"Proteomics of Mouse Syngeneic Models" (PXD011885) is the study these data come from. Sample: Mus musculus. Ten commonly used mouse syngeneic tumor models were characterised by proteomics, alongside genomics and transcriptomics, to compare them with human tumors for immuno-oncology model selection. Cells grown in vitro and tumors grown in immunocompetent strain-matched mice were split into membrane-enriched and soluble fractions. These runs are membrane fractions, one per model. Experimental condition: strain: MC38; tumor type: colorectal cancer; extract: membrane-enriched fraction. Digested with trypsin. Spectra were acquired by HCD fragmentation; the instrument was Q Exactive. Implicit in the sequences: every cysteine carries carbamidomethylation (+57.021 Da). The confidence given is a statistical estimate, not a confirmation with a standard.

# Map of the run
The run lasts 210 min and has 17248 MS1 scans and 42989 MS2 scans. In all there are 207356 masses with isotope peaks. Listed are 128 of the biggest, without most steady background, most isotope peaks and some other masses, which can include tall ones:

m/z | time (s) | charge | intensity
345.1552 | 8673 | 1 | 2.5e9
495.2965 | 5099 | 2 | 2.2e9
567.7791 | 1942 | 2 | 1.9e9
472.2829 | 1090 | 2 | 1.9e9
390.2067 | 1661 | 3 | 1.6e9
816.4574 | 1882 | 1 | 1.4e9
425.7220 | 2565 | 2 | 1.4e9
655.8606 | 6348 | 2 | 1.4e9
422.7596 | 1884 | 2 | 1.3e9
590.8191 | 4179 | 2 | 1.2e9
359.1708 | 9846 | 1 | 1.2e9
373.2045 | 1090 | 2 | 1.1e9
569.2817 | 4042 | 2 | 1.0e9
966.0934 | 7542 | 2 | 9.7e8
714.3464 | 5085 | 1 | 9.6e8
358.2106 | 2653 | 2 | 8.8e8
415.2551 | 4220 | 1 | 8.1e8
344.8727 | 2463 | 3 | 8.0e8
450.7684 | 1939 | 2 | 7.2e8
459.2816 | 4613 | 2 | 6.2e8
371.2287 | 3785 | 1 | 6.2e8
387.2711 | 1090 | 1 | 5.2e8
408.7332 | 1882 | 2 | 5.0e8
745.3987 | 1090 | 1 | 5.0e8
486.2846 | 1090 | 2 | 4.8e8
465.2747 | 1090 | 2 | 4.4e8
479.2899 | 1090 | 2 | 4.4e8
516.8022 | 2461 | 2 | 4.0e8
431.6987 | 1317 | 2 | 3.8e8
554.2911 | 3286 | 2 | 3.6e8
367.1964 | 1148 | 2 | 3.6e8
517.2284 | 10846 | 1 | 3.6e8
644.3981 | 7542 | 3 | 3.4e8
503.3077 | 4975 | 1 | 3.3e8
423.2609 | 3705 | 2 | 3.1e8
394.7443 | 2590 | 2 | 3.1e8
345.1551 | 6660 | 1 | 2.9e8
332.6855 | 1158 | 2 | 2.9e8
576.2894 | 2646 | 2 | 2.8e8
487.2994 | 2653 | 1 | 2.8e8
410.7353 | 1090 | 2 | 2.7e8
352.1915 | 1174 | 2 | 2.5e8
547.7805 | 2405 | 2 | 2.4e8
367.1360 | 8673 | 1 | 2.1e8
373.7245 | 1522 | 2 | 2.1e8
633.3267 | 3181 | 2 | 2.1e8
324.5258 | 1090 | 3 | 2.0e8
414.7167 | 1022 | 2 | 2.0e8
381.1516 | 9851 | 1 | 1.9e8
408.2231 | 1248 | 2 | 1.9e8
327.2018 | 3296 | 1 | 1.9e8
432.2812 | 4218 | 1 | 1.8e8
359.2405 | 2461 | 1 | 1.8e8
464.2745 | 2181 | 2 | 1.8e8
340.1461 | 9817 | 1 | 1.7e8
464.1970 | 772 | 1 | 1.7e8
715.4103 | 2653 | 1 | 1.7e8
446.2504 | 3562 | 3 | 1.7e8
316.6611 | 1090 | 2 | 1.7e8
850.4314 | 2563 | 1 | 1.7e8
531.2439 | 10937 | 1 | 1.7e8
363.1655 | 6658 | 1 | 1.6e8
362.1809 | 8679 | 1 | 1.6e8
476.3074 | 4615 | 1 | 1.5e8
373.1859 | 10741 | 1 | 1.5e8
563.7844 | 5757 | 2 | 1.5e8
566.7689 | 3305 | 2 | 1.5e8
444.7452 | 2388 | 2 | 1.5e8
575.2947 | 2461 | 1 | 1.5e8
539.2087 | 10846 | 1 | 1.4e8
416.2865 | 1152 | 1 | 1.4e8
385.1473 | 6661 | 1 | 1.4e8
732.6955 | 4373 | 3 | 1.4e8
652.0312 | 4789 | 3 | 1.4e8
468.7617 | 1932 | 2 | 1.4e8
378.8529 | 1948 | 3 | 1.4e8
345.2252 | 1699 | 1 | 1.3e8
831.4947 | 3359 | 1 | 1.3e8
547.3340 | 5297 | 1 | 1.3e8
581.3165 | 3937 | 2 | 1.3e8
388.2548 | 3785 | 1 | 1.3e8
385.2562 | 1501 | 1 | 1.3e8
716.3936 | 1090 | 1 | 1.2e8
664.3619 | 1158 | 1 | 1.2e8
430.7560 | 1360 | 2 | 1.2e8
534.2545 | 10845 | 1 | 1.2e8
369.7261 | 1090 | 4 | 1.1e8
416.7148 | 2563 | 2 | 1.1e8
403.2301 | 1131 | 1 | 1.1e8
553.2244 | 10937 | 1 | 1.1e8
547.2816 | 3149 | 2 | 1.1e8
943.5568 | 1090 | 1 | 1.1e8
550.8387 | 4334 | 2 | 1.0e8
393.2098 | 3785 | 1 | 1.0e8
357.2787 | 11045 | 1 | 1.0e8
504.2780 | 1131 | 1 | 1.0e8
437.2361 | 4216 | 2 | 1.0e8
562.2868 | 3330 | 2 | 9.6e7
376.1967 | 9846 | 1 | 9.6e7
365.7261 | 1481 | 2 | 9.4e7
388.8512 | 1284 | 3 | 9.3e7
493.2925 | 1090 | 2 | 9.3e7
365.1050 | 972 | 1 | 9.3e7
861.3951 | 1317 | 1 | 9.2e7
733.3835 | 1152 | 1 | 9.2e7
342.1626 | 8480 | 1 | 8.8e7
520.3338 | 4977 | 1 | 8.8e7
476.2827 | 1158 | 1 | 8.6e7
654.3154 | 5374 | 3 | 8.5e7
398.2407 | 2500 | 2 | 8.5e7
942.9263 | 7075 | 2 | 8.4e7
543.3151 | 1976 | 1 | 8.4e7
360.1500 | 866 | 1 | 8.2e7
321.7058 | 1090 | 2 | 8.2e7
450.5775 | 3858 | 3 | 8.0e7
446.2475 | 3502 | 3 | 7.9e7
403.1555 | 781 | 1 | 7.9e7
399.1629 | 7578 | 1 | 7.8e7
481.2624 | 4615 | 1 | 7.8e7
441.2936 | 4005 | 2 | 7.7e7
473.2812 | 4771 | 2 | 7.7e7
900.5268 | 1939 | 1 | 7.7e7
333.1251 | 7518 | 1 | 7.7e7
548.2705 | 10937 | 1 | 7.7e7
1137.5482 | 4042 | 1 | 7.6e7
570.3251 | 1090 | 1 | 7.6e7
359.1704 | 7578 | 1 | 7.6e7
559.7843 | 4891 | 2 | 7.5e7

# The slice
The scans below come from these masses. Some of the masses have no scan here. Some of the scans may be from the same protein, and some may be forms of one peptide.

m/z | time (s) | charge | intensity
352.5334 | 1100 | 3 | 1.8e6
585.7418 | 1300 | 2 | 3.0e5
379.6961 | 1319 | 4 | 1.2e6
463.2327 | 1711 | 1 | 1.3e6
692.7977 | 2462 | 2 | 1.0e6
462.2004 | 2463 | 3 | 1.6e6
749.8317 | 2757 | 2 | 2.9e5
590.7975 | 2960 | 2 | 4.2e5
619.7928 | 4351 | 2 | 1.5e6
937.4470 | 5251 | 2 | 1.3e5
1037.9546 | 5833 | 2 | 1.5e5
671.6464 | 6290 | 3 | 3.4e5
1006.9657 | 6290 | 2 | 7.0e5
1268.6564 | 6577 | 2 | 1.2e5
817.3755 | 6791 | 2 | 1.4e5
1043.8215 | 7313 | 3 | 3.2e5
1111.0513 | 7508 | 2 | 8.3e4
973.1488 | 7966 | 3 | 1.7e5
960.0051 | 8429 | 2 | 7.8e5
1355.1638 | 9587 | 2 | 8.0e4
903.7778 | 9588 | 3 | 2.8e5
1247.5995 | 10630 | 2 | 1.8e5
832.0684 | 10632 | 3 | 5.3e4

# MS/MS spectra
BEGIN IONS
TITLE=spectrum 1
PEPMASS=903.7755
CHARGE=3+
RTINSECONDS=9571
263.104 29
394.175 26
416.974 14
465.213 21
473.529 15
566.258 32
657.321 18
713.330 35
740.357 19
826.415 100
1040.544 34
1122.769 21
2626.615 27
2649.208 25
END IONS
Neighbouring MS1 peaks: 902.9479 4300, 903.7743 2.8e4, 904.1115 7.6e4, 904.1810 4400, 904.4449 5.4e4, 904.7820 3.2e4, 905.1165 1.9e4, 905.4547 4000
Putative peptide: FDVFEDFISPTTAAQTLLFTACSK, good, 90%
Assignments:
m/z 394.175: y(3)
m/z 465.213: y(4)
m/z 566.258: y(5)
m/z 713.330: y(6)
m/z 826.415: y(7)
m/z 1040.544: y(9)
m/z 263.104: b(2)

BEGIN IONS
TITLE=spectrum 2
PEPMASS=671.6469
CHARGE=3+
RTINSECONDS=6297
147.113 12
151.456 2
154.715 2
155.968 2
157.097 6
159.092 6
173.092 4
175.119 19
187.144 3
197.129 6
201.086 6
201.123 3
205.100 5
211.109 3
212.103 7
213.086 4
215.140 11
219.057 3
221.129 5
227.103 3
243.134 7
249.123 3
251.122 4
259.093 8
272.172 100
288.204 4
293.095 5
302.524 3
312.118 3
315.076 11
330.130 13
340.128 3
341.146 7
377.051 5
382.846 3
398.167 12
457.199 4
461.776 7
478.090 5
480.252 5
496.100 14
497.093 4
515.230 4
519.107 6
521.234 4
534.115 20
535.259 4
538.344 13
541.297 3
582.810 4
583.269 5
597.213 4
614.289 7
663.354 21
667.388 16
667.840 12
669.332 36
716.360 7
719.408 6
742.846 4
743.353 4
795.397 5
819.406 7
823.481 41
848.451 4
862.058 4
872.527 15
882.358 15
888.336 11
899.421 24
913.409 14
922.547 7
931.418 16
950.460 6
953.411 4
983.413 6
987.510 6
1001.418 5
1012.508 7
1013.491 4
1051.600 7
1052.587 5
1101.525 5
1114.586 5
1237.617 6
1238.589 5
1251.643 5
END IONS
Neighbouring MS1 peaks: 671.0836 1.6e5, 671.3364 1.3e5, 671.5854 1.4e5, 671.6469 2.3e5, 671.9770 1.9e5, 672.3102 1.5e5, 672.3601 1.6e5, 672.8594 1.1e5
Putative peptide: TMGFCYQILTEPNADPR, good, 90%
Assignments:
m/z 175.119: y(1)
m/z 272.172: y(2)
m/z 669.332: y(6)
m/z 899.421: y(8)
m/z 1012.508: y(9)
m/z 597.213: b(5)
m/z 888.336: b(7)
m/z 1001.418: b(8)
m/z 983.413: b(8)-18
m/z 205.100: a(2)
m/z 341.146: int. EPN
m/z 398.167: int. PNAD

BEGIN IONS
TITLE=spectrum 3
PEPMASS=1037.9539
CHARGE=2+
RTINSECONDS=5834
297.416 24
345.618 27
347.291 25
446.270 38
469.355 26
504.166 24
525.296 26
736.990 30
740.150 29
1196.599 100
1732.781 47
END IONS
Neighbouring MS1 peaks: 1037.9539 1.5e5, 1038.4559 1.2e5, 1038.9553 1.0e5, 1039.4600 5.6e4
Putative peptide: NPMCDNFGDQSSYISAIR, tentative, 60%
Assignments:
m/z 446.270: y(4)
m/z 1196.599: y(11)
m/z 1732.781: y(15)

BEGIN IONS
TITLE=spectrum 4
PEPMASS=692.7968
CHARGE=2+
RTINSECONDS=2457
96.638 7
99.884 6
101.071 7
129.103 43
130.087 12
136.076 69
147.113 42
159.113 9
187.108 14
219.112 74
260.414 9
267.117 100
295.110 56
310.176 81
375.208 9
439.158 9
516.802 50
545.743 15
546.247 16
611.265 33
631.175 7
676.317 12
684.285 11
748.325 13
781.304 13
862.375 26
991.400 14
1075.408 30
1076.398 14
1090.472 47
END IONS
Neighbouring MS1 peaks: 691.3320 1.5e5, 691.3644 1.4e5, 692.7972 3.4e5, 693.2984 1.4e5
Putative peptide: YMVENHGEDYK, firm, 99%
Assignments:
m/z 147.113: y(1)
m/z 310.176: y(2)
m/z 611.265: y(5)
m/z 748.325: y(6)
m/z 862.375: y(7)
m/z 991.400: y(8)
m/z 1090.472: y(9)
m/z 545.743: y(9)^2+
m/z 295.110: b(2)
m/z 1075.408: b(9)
m/z 129.103: y(1)-18
m/z 130.087: y(1)-17
m/z 267.117: a(2)
m/z 684.285: precursor-17^2+
m/z 439.158: int. HGED
m/z 136.076: immonium Y
m/z 546.247: y(9)^2+ iso1

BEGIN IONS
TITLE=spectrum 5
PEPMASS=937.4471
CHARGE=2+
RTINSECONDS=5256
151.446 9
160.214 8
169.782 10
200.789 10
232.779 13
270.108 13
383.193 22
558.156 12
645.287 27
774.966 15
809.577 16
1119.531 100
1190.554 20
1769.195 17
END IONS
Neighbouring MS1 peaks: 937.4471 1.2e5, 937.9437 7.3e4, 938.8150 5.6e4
Putative peptide: EATPGDIAPYTIPEEDR, tentative, 60%
Assignments:
m/z 645.287: y(5)
m/z 1119.531: y(9)
m/z 1190.554: y(10)
m/z 270.108: int. PGD
m/z 383.193: int. PGDI

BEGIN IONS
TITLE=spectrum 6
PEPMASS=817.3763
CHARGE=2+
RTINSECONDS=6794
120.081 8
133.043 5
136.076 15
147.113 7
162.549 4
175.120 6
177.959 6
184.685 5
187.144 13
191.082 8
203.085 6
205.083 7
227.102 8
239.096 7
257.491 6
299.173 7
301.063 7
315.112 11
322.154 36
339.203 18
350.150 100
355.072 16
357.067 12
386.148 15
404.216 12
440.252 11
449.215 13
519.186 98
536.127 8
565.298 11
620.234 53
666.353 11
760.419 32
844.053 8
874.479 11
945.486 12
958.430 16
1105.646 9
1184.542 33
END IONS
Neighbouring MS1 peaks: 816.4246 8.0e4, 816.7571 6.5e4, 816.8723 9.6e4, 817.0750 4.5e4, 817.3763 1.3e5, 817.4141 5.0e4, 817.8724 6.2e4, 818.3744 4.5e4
Putative peptide: YWVPEPLQTPGCAD selected as M+1, good, 90%
Assignments:
m/z 205.083: y(2)
m/z 519.186: y(5)
m/z 620.234: y(6)
m/z 958.430: y(9)
m/z 350.150: b(2)
m/z 449.215: b(3)
m/z 322.154: a(2)
m/z 227.102: int. PE
m/z 315.112: int. PGC
m/z 339.203: int. PLQ
m/z 386.148: int. PGCA
m/z 440.252: int. PLQT
m/z 565.298: int. PEPLQ
m/z 133.043: immonium C(cam)
m/z 136.076: immonium Y

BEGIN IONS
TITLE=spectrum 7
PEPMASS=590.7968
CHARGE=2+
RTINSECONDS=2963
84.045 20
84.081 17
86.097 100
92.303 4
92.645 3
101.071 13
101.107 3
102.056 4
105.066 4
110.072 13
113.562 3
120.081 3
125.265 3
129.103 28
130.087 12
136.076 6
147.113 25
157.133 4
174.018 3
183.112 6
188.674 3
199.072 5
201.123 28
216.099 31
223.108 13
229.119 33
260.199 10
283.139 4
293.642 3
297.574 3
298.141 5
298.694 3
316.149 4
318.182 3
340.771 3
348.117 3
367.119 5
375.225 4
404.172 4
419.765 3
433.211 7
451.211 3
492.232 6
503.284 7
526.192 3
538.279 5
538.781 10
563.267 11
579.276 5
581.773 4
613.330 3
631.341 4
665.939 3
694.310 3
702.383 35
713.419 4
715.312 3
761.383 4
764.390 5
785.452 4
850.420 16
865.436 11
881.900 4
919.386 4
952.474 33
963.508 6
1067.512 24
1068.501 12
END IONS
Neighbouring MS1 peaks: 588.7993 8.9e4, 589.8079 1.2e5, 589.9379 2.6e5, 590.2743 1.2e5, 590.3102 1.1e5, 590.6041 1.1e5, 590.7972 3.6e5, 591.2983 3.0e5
Putative peptide: IDSYAQQDLK, firm, 99%
Assignments:
m/z 147.113: y(1)
m/z 260.199: y(2)
m/z 375.225: y(3)
m/z 503.284: y(4)
m/z 631.341: y(5)
m/z 702.383: y(6)
m/z 865.436: y(7)
m/z 952.474: y(8)
m/z 1067.512: y(9)
m/z 229.119: b(2)
m/z 316.149: b(3)
m/z 129.103: y(1)-18
m/z 130.087: y(1)-17
m/z 613.330: y(5)-18
m/z 298.141: b(3)-18
m/z 201.123: a(2)
m/z 84.045: immonium Q-17
m/z 84.081: immonium K-17
m/z 86.097: immonium L/I
m/z 101.071: immonium Q
m/z 101.107: immonium K
m/z 136.076: immonium Y

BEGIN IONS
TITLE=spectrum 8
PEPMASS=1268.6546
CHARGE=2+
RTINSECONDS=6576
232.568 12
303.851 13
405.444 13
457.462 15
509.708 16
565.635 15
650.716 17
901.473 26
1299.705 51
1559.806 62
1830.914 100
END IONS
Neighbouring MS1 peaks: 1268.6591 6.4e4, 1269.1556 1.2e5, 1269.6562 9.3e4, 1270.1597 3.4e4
Putative peptide: LASFSLSPSSPYPTTVGPVESSGLR, tentative, 60%
Assignments:
m/z 901.473: y(9)
m/z 1299.705: y(13)
m/z 1559.806: y(15)
m/z 1830.914: y(18)

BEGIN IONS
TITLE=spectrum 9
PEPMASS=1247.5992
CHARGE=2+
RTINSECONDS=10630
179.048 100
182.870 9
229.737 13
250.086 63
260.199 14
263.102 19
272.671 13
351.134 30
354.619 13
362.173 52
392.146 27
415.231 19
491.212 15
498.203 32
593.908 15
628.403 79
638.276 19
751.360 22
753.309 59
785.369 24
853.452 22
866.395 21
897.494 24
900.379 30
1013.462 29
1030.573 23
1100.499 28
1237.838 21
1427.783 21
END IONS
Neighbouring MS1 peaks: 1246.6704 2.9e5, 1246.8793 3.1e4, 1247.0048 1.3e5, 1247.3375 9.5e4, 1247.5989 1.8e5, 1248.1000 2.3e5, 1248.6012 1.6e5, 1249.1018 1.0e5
Relative to scan 1, this peptide measures about 215.12 Da lighter. Recurring here: that scan's b(2). Moved by the same mass: that scan's y(3) to 179.048 (y(1) here), y(4) to 250.086 (y(2) here), y(5) to 351.134 (y(3) here), y(6) to 498.203 (y(4) here).
Putative peptide: FDVFEDFISPTTAAQTLLFTAC, firm, 99%
Assignments:
m/z 179.048: y(1)
m/z 250.086: y(2)
m/z 351.134: y(3)
m/z 498.203: y(4)
m/z 263.102: b(2)
m/z 362.173: b(3)
m/z 638.276: b(5)
m/z 753.309: b(6)
m/z 900.379: b(7)
m/z 1013.462: b(8)
m/z 1100.499: b(9)
m/z 392.146: int. FED
m/z 491.212: int. DVFE

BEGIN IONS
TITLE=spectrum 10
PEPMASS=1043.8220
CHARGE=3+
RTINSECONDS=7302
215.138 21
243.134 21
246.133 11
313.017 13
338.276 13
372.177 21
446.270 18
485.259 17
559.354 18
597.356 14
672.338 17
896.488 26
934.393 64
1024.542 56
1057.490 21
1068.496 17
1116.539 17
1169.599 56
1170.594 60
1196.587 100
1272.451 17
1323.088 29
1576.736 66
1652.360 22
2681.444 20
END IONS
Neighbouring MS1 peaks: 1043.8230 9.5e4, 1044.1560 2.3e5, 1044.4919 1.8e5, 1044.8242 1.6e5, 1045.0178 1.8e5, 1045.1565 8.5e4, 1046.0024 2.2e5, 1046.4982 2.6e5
Putative peptide: LEELWLDRNPMCDNFGDQSSYISAIR, good, 90%
Assignments:
m/z 446.270: y(4)
m/z 559.354: y(5)
m/z 896.488: y(8)
m/z 1024.542: y(9)
m/z 1196.587: y(11)
m/z 672.338: y(12)^2+
m/z 1323.088: y(22)^2+
m/z 243.134: b(2)
m/z 372.177: b(3)
m/z 485.259: b(4)
m/z 1169.599: b(9)
m/z 215.138: a(2)
m/z 1170.594: b(9) iso1

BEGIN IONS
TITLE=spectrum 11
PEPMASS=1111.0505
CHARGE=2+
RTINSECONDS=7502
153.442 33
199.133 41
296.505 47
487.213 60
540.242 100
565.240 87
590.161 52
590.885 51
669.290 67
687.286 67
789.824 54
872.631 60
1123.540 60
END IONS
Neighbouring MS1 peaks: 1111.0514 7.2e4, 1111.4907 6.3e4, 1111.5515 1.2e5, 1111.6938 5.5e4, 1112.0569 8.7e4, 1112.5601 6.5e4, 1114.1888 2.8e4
Putative peptide: [Acetyl]-TANGTAEAVQIQFGLISCGNK, tentative, 60%
Assignments:
m/z 565.240: y(5)
m/z 1123.540: y(10)
m/z 487.213: b(5)
m/z 687.286: b(7)
m/z 540.242: b(6)-18
m/z 669.290: b(7)-18

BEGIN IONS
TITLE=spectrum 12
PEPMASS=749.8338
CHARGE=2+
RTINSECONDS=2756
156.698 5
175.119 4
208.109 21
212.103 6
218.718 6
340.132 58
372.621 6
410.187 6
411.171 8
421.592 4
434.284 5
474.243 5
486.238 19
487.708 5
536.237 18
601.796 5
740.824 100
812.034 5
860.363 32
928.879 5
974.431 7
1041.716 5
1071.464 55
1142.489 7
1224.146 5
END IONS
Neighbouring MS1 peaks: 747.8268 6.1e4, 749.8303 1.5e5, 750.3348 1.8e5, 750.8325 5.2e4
Putative peptide: QPMAPNPCEANGGR, good, 90%
Assignments:
m/z 175.119: y(1)
m/z 474.243: y(5)
m/z 860.363: y(8)
m/z 487.708: y(9)^2+
m/z 1071.464: y(10)
m/z 536.237: y(10)^2+
m/z 1142.489: y(11)
m/z 208.109: b(2)-18
m/z 340.132: b(3)-17
m/z 410.187: b(4)-18
m/z 411.171: b(4)-17
m/z 740.824: precursor-18^2+
m/z 212.103: int. PN

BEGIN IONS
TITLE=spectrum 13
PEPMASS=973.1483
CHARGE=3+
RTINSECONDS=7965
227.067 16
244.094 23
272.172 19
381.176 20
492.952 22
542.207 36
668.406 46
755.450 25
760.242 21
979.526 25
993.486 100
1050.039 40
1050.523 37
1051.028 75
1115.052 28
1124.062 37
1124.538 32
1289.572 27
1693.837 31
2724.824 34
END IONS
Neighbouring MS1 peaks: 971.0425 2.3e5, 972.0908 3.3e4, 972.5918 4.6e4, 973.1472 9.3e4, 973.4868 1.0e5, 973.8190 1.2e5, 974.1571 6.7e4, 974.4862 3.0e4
Putative peptide: QDSIDLFLGNYSVDELESHSPLSVPR, good, 90%
Assignments:
m/z 272.172: y(2)
m/z 668.406: y(6)
m/z 755.450: y(7)
m/z 979.526: y(9)
m/z 993.486: y(18)^2+
m/z 1050.039: y(19)^2+
m/z 244.094: b(2)
m/z 1115.052: y(20)-17^2+
m/z 227.067: b(2)-17
m/z 542.207: b(5)-17

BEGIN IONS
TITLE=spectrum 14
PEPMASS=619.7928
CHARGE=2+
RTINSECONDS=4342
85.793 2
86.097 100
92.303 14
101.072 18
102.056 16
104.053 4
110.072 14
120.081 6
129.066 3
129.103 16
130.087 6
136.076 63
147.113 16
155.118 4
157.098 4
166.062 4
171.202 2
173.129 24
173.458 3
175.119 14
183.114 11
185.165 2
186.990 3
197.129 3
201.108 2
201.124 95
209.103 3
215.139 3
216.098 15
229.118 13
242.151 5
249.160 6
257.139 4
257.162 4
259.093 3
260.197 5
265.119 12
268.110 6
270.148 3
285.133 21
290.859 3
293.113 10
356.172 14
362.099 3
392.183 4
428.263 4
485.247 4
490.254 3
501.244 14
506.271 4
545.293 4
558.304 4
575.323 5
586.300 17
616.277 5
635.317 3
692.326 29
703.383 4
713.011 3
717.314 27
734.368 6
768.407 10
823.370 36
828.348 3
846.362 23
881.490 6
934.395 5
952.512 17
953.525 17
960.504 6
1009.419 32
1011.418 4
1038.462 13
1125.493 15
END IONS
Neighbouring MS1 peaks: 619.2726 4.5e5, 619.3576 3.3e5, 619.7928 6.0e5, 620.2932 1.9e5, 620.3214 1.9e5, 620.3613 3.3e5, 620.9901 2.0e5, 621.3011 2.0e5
Putative peptide: LSSQMADDMLK, firm, 99%
Assignments:
m/z 147.113: y(1)
m/z 260.197: y(2)
m/z 506.271: y(4)
m/z 692.326: y(6)
m/z 823.370: y(7)
m/z 1038.462: y(9)
m/z 1125.493: y(10)
m/z 201.124: b(2)
m/z 129.103: y(1)-18
m/z 130.087: y(1)-17
m/z 934.395: y(8)-17
m/z 183.114: b(2)-18
m/z 270.148: b(3)-18
m/z 173.129: a(2)
m/z 216.098: int. SQ
m/z 86.097: immonium L/I
m/z 101.072: immonium Q
m/z 104.053: immonium M

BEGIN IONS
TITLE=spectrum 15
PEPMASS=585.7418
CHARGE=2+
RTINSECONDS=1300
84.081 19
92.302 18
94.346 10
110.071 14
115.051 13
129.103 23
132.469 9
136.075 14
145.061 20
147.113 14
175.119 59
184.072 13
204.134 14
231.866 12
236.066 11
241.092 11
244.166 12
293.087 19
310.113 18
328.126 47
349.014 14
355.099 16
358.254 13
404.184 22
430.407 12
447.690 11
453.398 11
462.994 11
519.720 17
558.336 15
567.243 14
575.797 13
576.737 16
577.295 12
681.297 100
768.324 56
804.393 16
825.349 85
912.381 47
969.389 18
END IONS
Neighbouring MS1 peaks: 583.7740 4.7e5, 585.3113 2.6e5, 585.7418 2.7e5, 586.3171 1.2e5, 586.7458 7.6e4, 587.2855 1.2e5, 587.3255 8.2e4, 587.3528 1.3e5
Putative peptide: GGSGSGSGGYGGDR, firm, 99%
Assignments:
m/z 175.119: y(1)
m/z 404.184: y(4)
m/z 567.243: y(5)
m/z 681.297: y(7)
m/z 768.324: y(8)
m/z 825.349: y(9)
m/z 912.381: y(10)
m/z 969.389: y(11)
m/z 115.051: b(2)
m/z 447.690: y(10)-18^2+
m/z 519.720: y(12)-18^2+
m/z 184.072: b(3)-18
m/z 241.092: b(4)-18
m/z 328.126: b(5)-18
m/z 576.737: precursor-18^2+
m/z 145.061: int. GS
m/z 136.075: immonium Y

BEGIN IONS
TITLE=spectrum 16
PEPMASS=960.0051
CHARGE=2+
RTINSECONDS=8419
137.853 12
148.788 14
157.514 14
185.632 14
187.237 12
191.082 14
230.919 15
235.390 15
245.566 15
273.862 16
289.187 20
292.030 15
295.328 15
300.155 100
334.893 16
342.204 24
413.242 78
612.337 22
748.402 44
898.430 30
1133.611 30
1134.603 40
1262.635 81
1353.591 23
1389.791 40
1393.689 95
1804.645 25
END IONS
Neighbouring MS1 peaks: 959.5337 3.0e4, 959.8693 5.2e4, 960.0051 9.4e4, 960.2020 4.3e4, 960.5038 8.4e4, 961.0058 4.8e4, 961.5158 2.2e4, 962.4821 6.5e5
Putative peptide: ALDLLMESNAIIQSMAAK, good, 90%
Assignments:
m/z 289.187: y(3)
m/z 748.402: y(7)
m/z 1133.611: y(11)
m/z 1262.635: y(12)
m/z 1393.689: y(13)
m/z 300.155: b(3)
m/z 413.242: b(4)
m/z 342.204: int. LDL

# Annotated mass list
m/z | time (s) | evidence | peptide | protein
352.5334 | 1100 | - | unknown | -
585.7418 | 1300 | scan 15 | GGSGSGSGGYGGDR | Taf15
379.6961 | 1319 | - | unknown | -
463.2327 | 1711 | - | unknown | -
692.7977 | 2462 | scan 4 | YMVENHGEDYK | Nop16
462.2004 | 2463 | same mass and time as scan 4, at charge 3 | YMVENHGEDYK | Nop16
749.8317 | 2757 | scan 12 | QPMAPNPCEANGGR | Lrp1
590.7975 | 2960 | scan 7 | IDSYAQQDLK | Tspan4
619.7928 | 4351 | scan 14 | LSSQMADDMLK | Gcat
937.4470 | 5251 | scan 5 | EATPGDIAPYTIPEEDR (uncertain) | Ipo7, if the peptide is right
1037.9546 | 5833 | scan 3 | NPMCDNFGDQSSYISAIR (uncertain) | Nxf1, if the peptide is right
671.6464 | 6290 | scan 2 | TMGFCYQILTEPNADPR | Ipo7
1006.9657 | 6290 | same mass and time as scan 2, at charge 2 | TMGFCYQILTEPNADPR | Ipo7
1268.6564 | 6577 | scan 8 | LASFSLSPSSPYPTTVGPVESSGLR (uncertain) | Tmem209, if the peptide is right
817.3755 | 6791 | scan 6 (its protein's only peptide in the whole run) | YWVPEPLQTPGCAD selected as M+1 | Mpv17l2 (rests on one peptide)
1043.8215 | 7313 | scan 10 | LEELWLDRNPMCDNFGDQSSYISAIR | Nxf1
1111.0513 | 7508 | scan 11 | [Acetyl]-TANGTAEAVQIQFGLISCGNK (uncertain) | Fscn1, if the peptide is right
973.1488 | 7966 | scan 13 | QDSIDLFLGNYSVDELESHSPLSVPR | Sacm1l
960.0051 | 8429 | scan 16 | ALDLLMESNAIIQSMAAK | Gcat
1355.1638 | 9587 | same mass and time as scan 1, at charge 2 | FDVFEDFISPTTAAQTLLFTACSK | Ipo7
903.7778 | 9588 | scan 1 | FDVFEDFISPTTAAQTLLFTACSK | Ipo7
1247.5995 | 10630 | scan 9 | FDVFEDFISPTTAAQTLLFTAC | Ipo7
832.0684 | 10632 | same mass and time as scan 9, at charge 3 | FDVFEDFISPTTAAQTLLFTAC | Ipo7

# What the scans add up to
- Scans 1, 2 and 9: 3 peptides of Importin-7 (Ipo7, Q9EPL8). These scans cover residues 380-403 and 411-427 of its 1038 residues. Scan 5 may belong here too.
- Scans 14 and 16: 2 peptides of 2-amino-3-ketobutyrate coenzyme A ligase, mitochondrial (Gcat, O88986). These scans cover residues 306-323 and 355-365 of its 416 residues.